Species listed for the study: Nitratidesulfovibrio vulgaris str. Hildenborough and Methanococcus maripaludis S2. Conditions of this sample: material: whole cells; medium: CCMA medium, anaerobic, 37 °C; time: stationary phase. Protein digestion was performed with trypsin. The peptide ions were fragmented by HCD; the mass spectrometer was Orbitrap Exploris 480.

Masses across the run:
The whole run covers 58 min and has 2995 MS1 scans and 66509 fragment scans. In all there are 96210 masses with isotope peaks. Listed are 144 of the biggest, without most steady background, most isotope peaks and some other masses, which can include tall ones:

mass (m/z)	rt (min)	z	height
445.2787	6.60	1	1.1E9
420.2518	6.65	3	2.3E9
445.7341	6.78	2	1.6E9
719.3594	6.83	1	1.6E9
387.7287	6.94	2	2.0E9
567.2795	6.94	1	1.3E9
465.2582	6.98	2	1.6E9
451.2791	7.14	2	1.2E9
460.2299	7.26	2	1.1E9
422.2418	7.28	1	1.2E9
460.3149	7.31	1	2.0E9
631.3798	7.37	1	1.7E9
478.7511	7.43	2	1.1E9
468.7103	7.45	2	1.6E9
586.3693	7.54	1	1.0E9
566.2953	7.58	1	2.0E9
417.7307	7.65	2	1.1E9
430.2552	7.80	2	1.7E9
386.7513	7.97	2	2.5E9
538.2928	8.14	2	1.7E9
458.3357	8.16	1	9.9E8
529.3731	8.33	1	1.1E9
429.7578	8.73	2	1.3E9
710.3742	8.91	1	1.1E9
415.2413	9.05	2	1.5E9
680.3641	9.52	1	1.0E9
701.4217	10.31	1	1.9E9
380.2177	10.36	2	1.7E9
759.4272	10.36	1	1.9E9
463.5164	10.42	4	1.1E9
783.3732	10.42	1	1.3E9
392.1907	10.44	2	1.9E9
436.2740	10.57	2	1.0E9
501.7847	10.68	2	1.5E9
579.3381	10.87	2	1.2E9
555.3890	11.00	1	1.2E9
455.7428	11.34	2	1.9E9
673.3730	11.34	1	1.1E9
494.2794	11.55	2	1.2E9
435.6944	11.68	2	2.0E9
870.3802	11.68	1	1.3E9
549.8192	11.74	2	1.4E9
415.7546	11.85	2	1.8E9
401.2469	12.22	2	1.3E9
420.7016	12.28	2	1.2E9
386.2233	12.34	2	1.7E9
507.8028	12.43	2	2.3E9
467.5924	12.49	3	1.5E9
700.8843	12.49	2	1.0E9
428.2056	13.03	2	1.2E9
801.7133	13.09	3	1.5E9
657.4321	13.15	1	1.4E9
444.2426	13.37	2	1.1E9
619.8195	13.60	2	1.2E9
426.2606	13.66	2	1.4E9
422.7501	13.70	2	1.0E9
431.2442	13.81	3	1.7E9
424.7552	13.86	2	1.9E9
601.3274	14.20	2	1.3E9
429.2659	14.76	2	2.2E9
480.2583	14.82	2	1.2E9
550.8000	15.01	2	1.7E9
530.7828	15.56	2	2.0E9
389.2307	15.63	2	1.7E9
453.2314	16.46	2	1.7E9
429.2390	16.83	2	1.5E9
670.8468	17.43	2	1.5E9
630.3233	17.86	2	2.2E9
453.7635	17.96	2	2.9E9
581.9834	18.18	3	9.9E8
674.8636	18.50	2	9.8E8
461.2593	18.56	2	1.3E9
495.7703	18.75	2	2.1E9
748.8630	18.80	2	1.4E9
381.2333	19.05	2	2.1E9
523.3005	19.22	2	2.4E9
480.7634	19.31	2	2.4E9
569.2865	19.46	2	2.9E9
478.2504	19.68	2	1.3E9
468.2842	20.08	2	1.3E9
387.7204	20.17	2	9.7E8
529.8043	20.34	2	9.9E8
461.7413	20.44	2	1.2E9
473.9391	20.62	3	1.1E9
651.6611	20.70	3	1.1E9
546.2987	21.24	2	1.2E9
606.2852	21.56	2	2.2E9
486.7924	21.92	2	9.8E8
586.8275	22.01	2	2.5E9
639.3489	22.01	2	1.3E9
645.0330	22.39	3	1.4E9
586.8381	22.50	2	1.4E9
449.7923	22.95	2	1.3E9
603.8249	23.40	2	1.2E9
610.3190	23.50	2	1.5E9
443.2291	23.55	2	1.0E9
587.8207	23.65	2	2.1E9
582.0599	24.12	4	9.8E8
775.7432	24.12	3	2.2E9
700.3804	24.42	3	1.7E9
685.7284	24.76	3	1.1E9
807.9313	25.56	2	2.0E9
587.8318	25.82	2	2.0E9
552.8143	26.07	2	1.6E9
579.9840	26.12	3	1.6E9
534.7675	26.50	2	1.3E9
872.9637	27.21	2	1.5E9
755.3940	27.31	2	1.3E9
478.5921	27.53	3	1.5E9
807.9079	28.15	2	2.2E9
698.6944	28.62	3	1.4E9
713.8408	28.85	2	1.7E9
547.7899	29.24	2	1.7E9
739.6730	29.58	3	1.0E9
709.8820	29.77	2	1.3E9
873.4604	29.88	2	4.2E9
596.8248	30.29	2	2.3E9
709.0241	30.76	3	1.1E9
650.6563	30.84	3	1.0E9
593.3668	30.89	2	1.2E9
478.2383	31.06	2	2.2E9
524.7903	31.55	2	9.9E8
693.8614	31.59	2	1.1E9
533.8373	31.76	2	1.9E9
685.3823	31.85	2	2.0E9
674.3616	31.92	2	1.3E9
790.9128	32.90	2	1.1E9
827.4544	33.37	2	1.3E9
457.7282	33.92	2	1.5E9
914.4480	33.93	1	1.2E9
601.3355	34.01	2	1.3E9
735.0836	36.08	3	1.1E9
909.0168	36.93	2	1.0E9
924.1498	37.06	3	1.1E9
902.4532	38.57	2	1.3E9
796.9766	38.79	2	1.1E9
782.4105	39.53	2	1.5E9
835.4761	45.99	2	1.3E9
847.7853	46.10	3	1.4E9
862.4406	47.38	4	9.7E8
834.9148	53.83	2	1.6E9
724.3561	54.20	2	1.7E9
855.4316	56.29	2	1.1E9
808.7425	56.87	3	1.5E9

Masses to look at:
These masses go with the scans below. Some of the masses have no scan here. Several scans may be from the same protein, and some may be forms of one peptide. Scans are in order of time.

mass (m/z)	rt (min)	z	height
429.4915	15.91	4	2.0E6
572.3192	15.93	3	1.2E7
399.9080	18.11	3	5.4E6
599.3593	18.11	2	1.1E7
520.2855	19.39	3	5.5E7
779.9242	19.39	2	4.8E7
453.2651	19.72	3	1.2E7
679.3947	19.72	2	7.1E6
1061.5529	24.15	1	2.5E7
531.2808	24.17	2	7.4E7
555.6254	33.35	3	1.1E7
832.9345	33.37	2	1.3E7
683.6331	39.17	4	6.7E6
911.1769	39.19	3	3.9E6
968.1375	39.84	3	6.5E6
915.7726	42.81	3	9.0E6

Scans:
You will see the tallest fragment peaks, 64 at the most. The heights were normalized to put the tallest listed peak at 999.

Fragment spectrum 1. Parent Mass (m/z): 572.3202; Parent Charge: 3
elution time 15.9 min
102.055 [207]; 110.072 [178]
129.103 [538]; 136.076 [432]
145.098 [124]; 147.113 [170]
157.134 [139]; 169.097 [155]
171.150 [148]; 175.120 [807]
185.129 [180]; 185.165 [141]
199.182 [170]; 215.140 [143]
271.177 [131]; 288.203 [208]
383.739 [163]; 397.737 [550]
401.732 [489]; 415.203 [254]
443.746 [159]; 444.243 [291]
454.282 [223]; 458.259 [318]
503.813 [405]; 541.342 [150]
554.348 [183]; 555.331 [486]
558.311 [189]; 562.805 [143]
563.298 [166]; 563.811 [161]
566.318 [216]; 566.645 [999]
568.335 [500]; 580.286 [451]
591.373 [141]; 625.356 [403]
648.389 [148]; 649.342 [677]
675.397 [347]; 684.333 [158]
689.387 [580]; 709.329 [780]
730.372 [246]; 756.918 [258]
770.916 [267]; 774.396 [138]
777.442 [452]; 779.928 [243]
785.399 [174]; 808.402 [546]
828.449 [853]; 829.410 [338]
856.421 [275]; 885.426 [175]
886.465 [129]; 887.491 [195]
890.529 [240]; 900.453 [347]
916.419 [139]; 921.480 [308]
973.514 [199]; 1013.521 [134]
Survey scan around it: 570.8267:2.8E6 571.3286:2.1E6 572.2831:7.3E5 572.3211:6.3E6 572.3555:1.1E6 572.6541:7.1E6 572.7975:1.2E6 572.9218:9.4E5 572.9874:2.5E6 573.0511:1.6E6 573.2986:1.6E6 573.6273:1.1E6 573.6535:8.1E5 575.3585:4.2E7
Peptide matches:
1. RVRPVGELVENQYR - high, 99%
Protein: DNA-directed RNA polymerase subunit beta (rpoB, Q727C7, Nitratidesulfovibrio vulgaris)
Ions assigned: 102.055 -> imm(E), 136.076 -> imm(Y), 175.120 -> y1, 397.737 -> b7^2, 454.282 -> b8^2, 503.813 -> b9^2, 566.318 -> parent-H2O^3, 566.645 -> parent-NH3^3, 568.335 -> b10^2, 580.286 -> y4, 591.373 -> b5-NH3, 625.356 -> b11^2, 689.387 -> b12^2, 709.329 -> y5, 770.916 -> b13^2, 777.442 -> b7-NH3, 779.928 -> y13^2, 808.402 -> y6, 890.529 -> b8-NH3, 921.480 -> y7

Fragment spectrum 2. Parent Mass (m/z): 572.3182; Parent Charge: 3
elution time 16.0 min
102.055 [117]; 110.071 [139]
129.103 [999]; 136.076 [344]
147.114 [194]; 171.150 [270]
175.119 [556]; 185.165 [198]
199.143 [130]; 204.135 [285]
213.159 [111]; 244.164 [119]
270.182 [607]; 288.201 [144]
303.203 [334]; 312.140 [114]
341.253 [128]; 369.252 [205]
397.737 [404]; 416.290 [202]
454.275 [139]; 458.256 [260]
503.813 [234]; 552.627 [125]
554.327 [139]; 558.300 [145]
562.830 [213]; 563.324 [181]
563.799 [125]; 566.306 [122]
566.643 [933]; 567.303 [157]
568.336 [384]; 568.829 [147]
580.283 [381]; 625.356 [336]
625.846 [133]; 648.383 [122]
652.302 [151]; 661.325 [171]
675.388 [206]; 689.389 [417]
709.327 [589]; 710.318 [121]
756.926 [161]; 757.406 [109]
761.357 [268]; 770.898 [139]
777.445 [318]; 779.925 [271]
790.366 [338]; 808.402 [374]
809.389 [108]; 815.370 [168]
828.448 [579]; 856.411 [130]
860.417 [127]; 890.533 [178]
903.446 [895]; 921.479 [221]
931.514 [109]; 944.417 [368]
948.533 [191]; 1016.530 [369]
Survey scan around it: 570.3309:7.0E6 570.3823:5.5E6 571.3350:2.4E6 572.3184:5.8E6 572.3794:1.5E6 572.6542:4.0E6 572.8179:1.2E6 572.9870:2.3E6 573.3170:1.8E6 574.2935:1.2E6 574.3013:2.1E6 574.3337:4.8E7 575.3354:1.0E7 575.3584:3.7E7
Same precursor as scan 1 and at about the same time. Recurring here: that scan's b11^2, b12^2, y1, y4, y5, y6, y7 and y13^2.
Peptide matches:
1. RVRPVGELVENQYR - high, 99%
Protein: DNA-directed RNA polymerase subunit beta (rpoB, Q727C7, Nitratidesulfovibrio vulgaris)
Ions assigned: 102.055 -> imm(E), 136.076 -> imm(Y), 175.119 -> y1, 397.737 -> b7^2, 454.275 -> b8^2, 503.813 -> b9^2, 566.306 -> parent-H2O^3, 566.643 -> parent-NH3^3, 568.336 -> b10^2, 580.283 -> y4, 625.356 -> b11^2, 689.389 -> b12^2, 709.327 -> y5, 777.445 -> b7-NH3, 779.925 -> y13^2, 808.402 -> y6, 890.533 -> b8-NH3, 921.479 -> y7

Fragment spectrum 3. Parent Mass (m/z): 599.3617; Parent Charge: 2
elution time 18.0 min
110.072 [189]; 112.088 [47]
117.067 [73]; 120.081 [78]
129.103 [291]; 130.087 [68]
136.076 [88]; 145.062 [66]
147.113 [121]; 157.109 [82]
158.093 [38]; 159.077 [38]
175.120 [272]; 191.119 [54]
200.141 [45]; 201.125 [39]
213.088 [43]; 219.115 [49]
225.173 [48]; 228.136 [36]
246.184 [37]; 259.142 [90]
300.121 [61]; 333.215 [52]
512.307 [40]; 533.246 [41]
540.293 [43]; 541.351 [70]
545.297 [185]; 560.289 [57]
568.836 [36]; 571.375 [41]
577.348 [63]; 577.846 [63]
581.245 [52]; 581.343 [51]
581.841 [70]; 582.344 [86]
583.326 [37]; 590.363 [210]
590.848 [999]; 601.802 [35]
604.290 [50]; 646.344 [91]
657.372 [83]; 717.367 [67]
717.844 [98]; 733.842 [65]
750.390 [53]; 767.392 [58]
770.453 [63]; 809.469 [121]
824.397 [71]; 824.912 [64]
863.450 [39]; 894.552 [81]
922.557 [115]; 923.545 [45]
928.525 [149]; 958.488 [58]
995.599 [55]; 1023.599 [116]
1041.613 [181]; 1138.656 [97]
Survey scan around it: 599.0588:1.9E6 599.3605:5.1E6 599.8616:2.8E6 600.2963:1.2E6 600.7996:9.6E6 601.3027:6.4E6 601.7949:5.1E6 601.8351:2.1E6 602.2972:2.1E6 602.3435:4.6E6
Peptide matches:
1. RLSALGPGGLTR - high, 99%
Protein: DNA-directed RNA polymerase subunit beta (rpoB, Q727C7, Nitratidesulfovibrio vulgaris)
Ions assigned: 112.088 -> imm(R-NH3), 157.109 -> y1-H2O, 158.093 -> y1-NH3, 159.077 -> int SA, 175.120 -> y1, 201.125 -> int LS, 228.136 -> int GGL, 259.142 -> y2-NH3, 512.307 -> b11^2, 541.351 -> b5, 581.343 -> b6-NH3, 582.344 -> y6-H2O, 583.326 -> y6-NH3, 590.363 -> parent-H2O^2, 590.848 -> parent-NH3^2, 657.372 -> y7, 770.453 -> y8, 809.469 -> b9, 894.552 -> a10, 922.557 -> b10, 928.525 -> y10, 1023.599 -> b11, 1041.613 -> y11

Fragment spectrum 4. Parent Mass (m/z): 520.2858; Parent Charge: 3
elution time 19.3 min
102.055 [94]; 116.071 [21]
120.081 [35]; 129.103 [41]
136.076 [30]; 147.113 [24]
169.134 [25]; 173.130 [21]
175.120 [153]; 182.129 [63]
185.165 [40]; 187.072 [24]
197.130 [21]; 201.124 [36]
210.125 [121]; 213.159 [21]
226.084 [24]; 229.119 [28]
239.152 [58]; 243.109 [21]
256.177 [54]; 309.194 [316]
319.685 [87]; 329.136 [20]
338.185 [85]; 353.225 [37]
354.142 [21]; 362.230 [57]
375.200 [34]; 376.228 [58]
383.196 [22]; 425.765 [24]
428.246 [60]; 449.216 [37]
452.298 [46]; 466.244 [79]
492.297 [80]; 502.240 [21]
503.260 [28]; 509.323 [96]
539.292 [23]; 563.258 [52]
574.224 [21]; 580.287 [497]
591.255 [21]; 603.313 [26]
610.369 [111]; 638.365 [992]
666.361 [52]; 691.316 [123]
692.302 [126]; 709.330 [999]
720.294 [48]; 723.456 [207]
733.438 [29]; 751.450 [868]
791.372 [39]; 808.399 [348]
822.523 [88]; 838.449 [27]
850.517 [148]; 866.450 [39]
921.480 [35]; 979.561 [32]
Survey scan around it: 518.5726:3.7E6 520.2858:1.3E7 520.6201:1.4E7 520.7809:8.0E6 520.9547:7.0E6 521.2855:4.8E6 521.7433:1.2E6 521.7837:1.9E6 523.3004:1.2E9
Against scan 2, this peptide measures about 156.10 Da lighter. The peaks in common include scan 2's y1, y4, y5, y6 and y7. Shifted by that mass, divided by the ion's charge: scan 2's b7^2 to 319.685 (b6^2 here), b8^2 to 376.228 (b7^2 here), b9^2 to 425.765 (b8^2 here).
Peptide matches:
1. VRPVGELVENQYR - high, 99%
Protein: DNA-directed RNA polymerase subunit beta (rpoB, Q727C7, Nitratidesulfovibrio vulgaris)
Ions assigned: 102.055 -> imm(E), 136.076 -> imm(Y), 169.134 -> int PV-CO, 175.120 -> y1, 185.165 -> int LV-CO, 187.072 -> int GE, 197.130 -> int PV, 201.124 -> int VE-CO, 213.159 -> int LV, 229.119 -> int VE, 239.152 -> b2-NH3, 243.109 -> int NQ, 256.177 -> b2, 319.685 -> b6^2, 338.185 -> y2, 376.228 -> b7^2, 383.196 -> int PVGE, 425.765 -> b8^2, 449.216 -> y3-NH3, 452.298 -> b4, 466.244 -> y3, 492.297 -> b5-NH3, 509.323 -> b5, 563.258 -> y4-NH3, 580.287 -> y4, 610.369 -> a6, 638.365 -> b6, 691.316 -> y5-H2O, 692.302 -> y5-NH3, 709.330 -> y5, 723.456 -> a7, 733.438 -> b7-H2O, 751.450 -> b7, 791.372 -> y6-NH3, 808.399 -> y6, 822.523 -> a8, 850.517 -> b8, 921.480 -> y7, 979.561 -> b9

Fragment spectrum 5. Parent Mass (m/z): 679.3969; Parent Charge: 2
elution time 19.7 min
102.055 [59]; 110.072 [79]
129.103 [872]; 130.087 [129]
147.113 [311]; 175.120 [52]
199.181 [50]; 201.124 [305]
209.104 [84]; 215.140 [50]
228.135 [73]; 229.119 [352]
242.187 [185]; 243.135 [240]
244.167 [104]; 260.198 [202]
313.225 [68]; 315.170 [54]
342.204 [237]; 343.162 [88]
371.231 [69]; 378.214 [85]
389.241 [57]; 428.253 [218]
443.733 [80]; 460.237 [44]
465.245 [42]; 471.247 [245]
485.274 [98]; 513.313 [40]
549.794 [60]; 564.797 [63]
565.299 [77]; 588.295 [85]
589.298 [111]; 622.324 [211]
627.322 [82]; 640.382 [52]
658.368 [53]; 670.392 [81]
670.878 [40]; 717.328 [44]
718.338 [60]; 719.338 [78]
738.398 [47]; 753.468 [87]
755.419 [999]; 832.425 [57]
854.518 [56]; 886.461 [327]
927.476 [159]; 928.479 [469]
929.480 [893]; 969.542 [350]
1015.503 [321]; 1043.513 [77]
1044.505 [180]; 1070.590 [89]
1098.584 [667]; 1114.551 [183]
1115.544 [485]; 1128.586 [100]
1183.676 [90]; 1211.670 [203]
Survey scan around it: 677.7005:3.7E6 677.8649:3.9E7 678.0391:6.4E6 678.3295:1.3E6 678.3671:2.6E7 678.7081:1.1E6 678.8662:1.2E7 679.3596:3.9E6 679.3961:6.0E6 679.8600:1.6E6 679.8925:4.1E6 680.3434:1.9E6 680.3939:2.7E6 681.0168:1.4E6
Peptide matches:
1. IIREGALTDEIK - fairly high, 90%
Protein: DNA-directed RNA polymerase subunit beta (rpoB, Q727C7, Nitratidesulfovibrio vulgaris)
Ions assigned: 102.055 -> imm(E), 129.103 -> y1-H2O, 130.087 -> y1-NH3, 147.113 -> y1, 199.181 -> a2, 260.198 -> y2, 371.231 -> y3-H2O, 389.241 -> y3, 485.274 -> b9^2, 549.794 -> b10^2, 588.295 -> y5-NH3, 640.382 -> b6, 670.392 -> parent-H2O^2, 670.878 -> parent-NH3^2, 753.468 -> b7, 854.518 -> b8, 969.542 -> b9, 1070.590 -> a10, 1098.584 -> b10, 1183.676 -> a11, 1211.670 -> b11
Likely also present: LKADPLEGAPMGR (2+), giving 175.120 -> y1, 242.187 -> b2, 313.225 -> b3, 428.253 -> b4, 460.237 -> y4, 927.476 -> y9

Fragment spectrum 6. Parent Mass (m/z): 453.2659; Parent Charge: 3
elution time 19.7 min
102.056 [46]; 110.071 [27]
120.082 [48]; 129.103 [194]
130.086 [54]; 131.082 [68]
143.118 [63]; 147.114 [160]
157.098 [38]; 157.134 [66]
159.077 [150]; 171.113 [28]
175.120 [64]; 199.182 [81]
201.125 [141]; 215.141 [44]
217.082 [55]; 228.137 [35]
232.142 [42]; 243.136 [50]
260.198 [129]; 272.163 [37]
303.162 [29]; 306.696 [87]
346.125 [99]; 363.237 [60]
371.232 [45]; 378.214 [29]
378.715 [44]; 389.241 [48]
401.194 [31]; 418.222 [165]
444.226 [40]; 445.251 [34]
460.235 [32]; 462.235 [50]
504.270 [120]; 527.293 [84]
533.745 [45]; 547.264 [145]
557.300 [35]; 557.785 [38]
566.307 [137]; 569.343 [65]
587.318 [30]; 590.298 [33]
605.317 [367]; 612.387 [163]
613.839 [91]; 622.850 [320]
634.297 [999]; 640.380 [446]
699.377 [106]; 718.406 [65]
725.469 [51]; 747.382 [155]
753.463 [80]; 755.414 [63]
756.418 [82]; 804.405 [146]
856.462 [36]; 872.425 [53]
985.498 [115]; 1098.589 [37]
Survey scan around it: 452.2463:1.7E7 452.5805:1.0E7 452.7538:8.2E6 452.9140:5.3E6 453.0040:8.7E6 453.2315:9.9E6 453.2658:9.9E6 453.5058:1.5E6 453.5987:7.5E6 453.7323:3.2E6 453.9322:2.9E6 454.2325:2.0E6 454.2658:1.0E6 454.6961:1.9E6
The same neutral mass as scan 5, in a different charge state and at about the same time. Shared peaks include scan 5's b6, b7, b10, y1, y2 and y3.
Peptide matches:
1. IIREGALTDEIK - high, 99%
Protein: DNA-directed RNA polymerase subunit beta (rpoB, Q727C7, Nitratidesulfovibrio vulgaris)
Ions assigned: 102.056 -> imm(E), 129.103 -> y1-H2O, 130.086 -> y1-NH3, 147.114 -> y1, 199.182 -> a2, 260.198 -> y2, 303.162 -> y5^2, 346.125 -> int TDE, 371.232 -> y3-H2O, 389.241 -> y3, 504.270 -> y4, 557.300 -> y10-H2O^2, 566.307 -> y10^2, 569.343 -> b5, 605.317 -> y5, 612.387 -> a6, 613.839 -> y11-H2O^2, 622.850 -> y11^2, 640.380 -> b6, 718.406 -> y6, 725.469 -> a7, 753.463 -> b7, 1098.589 -> b10
Likely also present: TGISEWGR (2+), giving 159.077 -> b2, 175.120 -> y1, 232.142 -> y2, 272.163 -> b3, 418.222 -> y3, 547.264 -> y4, 634.297 -> y5, 747.382 -> y6, 804.405 -> y7

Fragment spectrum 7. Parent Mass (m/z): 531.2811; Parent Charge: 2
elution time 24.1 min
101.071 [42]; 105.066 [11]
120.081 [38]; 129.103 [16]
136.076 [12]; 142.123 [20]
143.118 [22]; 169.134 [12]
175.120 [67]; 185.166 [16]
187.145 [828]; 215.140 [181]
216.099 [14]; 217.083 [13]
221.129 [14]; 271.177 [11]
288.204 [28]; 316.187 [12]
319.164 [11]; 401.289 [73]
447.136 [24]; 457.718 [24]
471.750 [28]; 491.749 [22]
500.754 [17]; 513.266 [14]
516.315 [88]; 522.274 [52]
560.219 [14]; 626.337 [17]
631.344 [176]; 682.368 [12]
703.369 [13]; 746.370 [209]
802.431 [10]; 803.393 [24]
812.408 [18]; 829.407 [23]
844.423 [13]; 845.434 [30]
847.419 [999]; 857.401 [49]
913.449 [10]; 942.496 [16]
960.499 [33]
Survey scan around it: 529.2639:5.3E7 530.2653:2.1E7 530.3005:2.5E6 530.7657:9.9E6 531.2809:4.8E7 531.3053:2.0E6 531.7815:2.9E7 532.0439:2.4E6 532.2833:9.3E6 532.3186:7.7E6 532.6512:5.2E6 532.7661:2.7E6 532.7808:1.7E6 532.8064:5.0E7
Peptide matches:
1. TLTDDDILR - high, 99%
Protein: DNA-directed RNA polymerase subunit beta (rpoB, Q727C7, Nitratidesulfovibrio vulgaris)
Ions assigned: 175.120 -> y1, 187.145 -> a2, 215.140 -> b2, 217.083 -> int TD, 271.177 -> y2-NH3, 288.204 -> y2, 316.187 -> b3, 401.289 -> y3, 447.136 -> int TDDD, 471.750 -> y8-H2O^2, 516.315 -> y4, 522.274 -> parent-H2O^2, 631.344 -> y5, 746.370 -> y6, 829.407 -> y7-H2O, 847.419 -> y7, 942.496 -> y8-H2O, 960.499 -> y8

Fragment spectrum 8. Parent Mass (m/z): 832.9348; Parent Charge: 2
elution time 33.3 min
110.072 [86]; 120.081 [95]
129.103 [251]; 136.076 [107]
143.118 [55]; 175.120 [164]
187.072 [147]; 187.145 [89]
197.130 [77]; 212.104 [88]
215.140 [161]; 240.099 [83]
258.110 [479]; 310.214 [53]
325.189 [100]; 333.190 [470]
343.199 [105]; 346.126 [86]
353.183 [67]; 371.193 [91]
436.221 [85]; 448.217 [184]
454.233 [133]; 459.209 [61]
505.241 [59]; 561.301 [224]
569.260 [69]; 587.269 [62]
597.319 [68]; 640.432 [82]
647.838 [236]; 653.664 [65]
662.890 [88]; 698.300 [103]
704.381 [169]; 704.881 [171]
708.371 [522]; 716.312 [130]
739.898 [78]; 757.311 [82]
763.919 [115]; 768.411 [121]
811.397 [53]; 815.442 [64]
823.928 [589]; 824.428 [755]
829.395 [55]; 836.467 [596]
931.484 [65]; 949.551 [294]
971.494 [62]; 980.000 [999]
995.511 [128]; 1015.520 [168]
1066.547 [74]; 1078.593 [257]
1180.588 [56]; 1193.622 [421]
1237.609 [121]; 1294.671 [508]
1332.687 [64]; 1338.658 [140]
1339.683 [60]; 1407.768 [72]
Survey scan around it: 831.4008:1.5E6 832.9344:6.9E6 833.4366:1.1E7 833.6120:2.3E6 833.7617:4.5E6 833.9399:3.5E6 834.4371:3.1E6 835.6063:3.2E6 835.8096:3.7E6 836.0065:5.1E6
Peptide matches:
1. EGALTDEIKFLDASR - high, 99%
Protein: DNA-directed RNA polymerase subunit beta (rpoB, Q727C7, Nitratidesulfovibrio vulgaris)
Ions assigned: 120.081 -> imm(F), 175.120 -> y1, 187.072 -> b2, 240.099 -> b3-H2O, 258.110 -> b3, 333.190 -> y3, 343.199 -> a4, 346.126 -> int TDE, 353.183 -> b4-H2O, 371.193 -> b4, 448.217 -> y4, 454.233 -> b5-H2O, 459.209 -> int LTDE, 561.301 -> y5, 569.260 -> b6-H2O, 587.269 -> b6, 597.319 -> y10^2, 647.838 -> y11^2, 698.300 -> b7-H2O, 704.381 -> y12^2, 704.881 -> y12^2+i, 708.371 -> y6, 716.312 -> b7, 739.898 -> y13^2, 768.411 -> y14^2, 823.928 -> parent-H2O^2, 824.428 -> parent-H2O^2+i, 829.395 -> b8, 836.467 -> y7, 949.551 -> y8, 1078.593 -> y9, 1193.622 -> y10, 1294.671 -> y11
Likely also present: ITITGNAGSELGEYLK (2+), giving 215.140 -> b2, 995.511 -> y9, 1066.547 -> y10, 1180.588 -> y11, 1237.609 -> y12, 1338.658 -> y13

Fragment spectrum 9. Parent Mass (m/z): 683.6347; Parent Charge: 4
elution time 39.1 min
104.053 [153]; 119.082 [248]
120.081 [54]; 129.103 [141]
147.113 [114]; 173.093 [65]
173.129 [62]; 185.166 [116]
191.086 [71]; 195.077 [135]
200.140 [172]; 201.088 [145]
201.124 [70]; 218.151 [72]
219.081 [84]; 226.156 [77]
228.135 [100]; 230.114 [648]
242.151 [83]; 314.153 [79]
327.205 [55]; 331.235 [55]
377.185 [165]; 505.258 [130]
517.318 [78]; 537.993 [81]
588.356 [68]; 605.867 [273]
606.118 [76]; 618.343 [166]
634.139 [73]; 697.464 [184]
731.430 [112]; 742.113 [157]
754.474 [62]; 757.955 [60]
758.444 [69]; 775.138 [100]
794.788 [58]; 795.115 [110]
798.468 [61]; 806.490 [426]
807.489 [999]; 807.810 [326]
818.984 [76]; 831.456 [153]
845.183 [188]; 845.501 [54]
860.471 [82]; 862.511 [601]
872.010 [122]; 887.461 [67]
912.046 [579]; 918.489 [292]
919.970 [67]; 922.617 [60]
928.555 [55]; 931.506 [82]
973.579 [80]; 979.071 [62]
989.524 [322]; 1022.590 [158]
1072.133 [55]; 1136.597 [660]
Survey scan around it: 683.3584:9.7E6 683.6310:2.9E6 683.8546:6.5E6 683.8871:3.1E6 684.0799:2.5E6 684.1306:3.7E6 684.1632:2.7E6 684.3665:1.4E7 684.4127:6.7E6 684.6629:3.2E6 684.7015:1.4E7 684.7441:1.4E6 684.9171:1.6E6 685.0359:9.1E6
Peptide matches:
1. MSLQEVSTLMPHDLINPKPVAAVLK - fairly high, 90%
Protein: DNA-directed RNA polymerase subunit beta (rpoB, Q727C7, Nitratidesulfovibrio vulgaris)
Ions assigned: 104.053 -> imm(M), 129.103 -> y1-H2O, 147.113 -> y1, 191.086 -> a2, 219.081 -> b2, 314.153 -> b3-H2O, 537.993 -> y15^3, 697.464 -> y7, 757.955 -> y14^2, 806.490 -> y15^2, 872.010 -> y16^2, 922.617 -> y9, 928.555 -> y17^2, 979.071 -> y18^2, 1022.590 -> y19^2, 1072.133 -> y20^2
Likely also present: TQFASGWAWLAK (2+), giving 218.151 -> y2, 230.114 -> b2, 331.235 -> y3, 377.185 -> b3, 517.318 -> y4, 588.356 -> y5, 831.456 -> y7, 918.489 -> y8, 989.524 -> y9, 1136.597 -> y10

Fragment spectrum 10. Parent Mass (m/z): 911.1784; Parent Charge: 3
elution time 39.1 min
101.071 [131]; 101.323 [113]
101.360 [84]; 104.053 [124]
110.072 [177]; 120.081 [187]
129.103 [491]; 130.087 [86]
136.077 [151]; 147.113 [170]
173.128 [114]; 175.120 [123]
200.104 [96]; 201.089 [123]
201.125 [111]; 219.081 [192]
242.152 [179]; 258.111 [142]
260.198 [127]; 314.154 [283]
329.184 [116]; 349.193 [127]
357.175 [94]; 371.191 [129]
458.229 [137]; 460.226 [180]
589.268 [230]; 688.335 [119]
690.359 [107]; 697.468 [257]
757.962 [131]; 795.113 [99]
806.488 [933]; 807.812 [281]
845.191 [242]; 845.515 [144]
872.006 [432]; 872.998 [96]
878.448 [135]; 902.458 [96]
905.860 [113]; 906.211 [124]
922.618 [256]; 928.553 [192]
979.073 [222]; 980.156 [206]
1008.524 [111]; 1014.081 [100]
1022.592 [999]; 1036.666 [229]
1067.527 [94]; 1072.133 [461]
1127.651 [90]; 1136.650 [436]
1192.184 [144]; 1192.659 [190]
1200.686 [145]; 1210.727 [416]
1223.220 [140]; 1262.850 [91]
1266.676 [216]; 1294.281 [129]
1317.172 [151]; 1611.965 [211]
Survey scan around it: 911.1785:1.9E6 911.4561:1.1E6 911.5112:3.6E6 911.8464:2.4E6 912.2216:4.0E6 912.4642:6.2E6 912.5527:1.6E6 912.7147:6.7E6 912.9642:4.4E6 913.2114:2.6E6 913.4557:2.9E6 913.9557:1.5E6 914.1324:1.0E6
Same neutral mass as scan 9, at another charge and at about the same time. Recurring here: that scan's y9, y14^2, y15^2, y16^2, y17^2, y18^2, y19^2 and y20^2.
Peptide matches:
1. MSLQEVSTLMPHDLINPKPVAAVLK - high, 99%
Protein: DNA-directed RNA polymerase subunit beta (rpoB, Q727C7, Nitratidesulfovibrio vulgaris)
Ions assigned: 101.071 -> imm(Q), 104.053 -> imm(M), 110.072 -> imm(H), 129.103 -> y1-H2O, 130.087 -> y1-NH3, 147.113 -> y1, 173.128 -> int SL-CO, 201.125 -> int SL, 219.081 -> b2, 242.152 -> int LQ, 258.111 -> int QE, 260.198 -> y2, 314.154 -> b3-H2O, 329.184 -> int SLQ, 458.229 -> int SLQE, 460.226 -> b4, 589.268 -> b5, 688.335 -> b6, 690.359 -> int PHDLIN, 697.468 -> y7, 757.962 -> y14^2, 806.488 -> y15^2, 872.006 -> y16^2, 922.618 -> y9, 928.553 -> y17^2, 979.073 -> y18^2, 1014.081 -> y19-NH3^2, 1022.592 -> y19^2, 1036.666 -> y10, 1072.133 -> y20^2, 1127.651 -> y21-H2O^2, 1136.650 -> y21^2, 1192.184 -> y22-NH3^2, 1200.686 -> y22^2, 1262.850 -> y12, 1611.965 -> y15

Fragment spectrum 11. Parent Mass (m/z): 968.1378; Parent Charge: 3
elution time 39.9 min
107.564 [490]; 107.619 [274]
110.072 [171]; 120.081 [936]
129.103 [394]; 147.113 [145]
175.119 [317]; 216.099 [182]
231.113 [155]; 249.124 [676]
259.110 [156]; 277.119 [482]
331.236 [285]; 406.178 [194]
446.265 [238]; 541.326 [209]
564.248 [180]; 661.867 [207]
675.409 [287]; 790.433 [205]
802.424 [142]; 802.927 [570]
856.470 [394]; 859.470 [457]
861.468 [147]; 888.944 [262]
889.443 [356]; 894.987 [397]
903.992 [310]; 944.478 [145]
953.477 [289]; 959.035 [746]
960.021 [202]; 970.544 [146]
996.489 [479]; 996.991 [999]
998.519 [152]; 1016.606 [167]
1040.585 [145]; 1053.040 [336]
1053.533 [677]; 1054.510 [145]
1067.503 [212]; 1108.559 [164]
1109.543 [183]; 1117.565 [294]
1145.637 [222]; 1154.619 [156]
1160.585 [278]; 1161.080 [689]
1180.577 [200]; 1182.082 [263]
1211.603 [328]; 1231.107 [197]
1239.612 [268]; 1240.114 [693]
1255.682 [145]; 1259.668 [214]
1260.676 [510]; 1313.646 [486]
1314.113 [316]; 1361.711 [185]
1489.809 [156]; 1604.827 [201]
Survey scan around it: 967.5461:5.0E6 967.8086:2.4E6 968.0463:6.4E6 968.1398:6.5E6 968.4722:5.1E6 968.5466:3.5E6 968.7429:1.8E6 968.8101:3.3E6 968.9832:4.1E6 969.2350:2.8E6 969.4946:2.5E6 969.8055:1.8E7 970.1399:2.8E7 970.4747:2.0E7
Peptide matches:
1. EFFGTSQLSQ(+0.98)FMDQTNALSEVTHKR - low, 40%
2. EFFGTSQ(+0.98)LSQFMDQTNALSEVTHKR - very low, 20%
3. EFFGTSQLSQFMDQ(+0.98)TNALSEVTHKR - very low, 15%
4. EFFGTSQLSQFMDQTNALSEVTHKR isolated at M+1 - very low, 5%
Protein: DNA-directed RNA polymerase subunit beta (rpoB, Q727C7, Nitratidesulfovibrio vulgaris)
Ions assigned for the leading candidate: 110.072 -> imm(H), 120.081 -> imm(F), 175.119 -> y1, 216.099 -> int SQ, 249.124 -> a2, 259.110 -> b2-H2O, 277.119 -> b2, 406.178 -> b3-H2O, 541.326 -> y4, 564.248 -> b5-H2O, 856.470 -> y7, 888.944 -> y15^2, 889.443 -> y15^2+i, 944.478 -> y16-H2O^2, 953.477 -> y16^2, 996.991 -> y17^2, 1040.585 -> y9, 1053.533 -> y18^2, 1108.559 -> y19-H2O^2, 1117.565 -> y19^2, 1154.619 -> y10, 1161.080 -> y20^2, 1211.603 -> y21^2, 1231.107 -> y22-H2O^2, 1240.114 -> y22^2, 1255.682 -> y11, 1313.646 -> y23^2

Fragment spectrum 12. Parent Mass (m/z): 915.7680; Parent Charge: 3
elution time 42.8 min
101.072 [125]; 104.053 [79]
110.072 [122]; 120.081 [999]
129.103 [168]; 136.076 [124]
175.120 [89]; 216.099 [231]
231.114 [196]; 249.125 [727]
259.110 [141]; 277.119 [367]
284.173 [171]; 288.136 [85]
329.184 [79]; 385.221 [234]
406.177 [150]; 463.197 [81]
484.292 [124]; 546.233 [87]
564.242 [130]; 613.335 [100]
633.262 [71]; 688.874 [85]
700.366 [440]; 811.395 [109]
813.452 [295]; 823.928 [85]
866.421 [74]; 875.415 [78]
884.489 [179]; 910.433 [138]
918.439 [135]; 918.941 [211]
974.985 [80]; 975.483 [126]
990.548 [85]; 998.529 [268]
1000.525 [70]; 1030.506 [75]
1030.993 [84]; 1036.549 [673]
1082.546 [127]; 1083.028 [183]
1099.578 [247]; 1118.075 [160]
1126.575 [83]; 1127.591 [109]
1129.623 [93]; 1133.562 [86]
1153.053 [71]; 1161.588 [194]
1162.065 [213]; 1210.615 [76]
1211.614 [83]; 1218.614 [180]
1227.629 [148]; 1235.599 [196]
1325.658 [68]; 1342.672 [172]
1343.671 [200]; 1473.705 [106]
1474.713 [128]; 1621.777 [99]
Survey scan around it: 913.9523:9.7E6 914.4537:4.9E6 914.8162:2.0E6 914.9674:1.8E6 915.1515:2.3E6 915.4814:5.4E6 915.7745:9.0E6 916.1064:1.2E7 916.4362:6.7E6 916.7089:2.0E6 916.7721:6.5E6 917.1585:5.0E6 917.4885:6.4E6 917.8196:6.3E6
Peptide matches:
1. EFFGTSQLSQFMDQTNALSEVTHK - high, 99%
Protein: DNA-directed RNA polymerase subunit beta (rpoB, Q727C7, Nitratidesulfovibrio vulgaris)
Ions assigned: 101.072 -> imm(Q), 104.053 -> imm(M), 110.072 -> imm(H), 120.081 -> imm(F), 129.103 -> y1-H2O, 216.099 -> int SQ, 249.125 -> a2, 259.110 -> b2-H2O, 277.119 -> b2, 284.173 -> y2, 329.184 -> int SQL, 385.221 -> y3, 406.177 -> b3-H2O, 463.197 -> b4-H2O, 484.292 -> y4, 564.242 -> b5-H2O, 613.335 -> y5, 700.366 -> y6, 813.452 -> y7, 884.489 -> y8, 910.433 -> b8, 918.439 -> y16^2, 918.941 -> y16^2+i, 974.985 -> y17^2, 975.483 -> y17^2+i, 998.529 -> y9, 1030.506 -> y18-NH3^2, 1082.546 -> y10-NH3, 1099.578 -> y10, 1153.053 -> y21-NH3^2, 1210.615 -> y11-NH3, 1211.614 -> y11-NH3+i, 1227.629 -> y11, 1342.672 -> y12, 1343.671 -> y12+i, 1473.705 -> y13, 1474.713 -> y13+i

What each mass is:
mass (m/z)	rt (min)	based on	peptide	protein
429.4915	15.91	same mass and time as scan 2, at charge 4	RVRPVGELVENQYR	rpoB
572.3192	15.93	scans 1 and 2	RVRPVGELVENQYR	rpoB
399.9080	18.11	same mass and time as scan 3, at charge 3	RLSALGPGGLTR	rpoB
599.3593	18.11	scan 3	RLSALGPGGLTR	rpoB
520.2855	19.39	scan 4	VRPVGELVENQYR	rpoB
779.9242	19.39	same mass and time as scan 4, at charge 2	VRPVGELVENQYR	rpoB
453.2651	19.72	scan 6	IIREGALTDEIK	rpoB
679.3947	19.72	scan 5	IIREGALTDEIK	rpoB
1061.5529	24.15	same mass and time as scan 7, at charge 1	TLTDDDILR	rpoB
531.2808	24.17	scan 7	TLTDDDILR	rpoB
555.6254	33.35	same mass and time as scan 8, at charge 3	EGALTDEIKFLDASR	rpoB
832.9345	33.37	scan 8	EGALTDEIKFLDASR	rpoB
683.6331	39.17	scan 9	MSLQEVSTLMPHDLINPKPVAAVLK	rpoB
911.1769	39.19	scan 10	MSLQEVSTLMPHDLINPKPVAAVLK	rpoB
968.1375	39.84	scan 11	EFFGTSQLSQ(+0.98)FMDQTNALSEVTHKR (uncertain)	rpoB
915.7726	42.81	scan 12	EFFGTSQLSQFMDQTNALSEVTHK	rpoB

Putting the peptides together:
- Scans 1, 2, 3, 4, 5, 6, 7, 8, 9, 10, 11 and 12: 9 peptides of DNA-directed RNA polymerase subunit beta (rpoB, Q727C7, Nitratidesulfovibrio vulgaris). These scans cover residues 419-427, 452-465, 479-540 and 593-610 of its 1372 residues.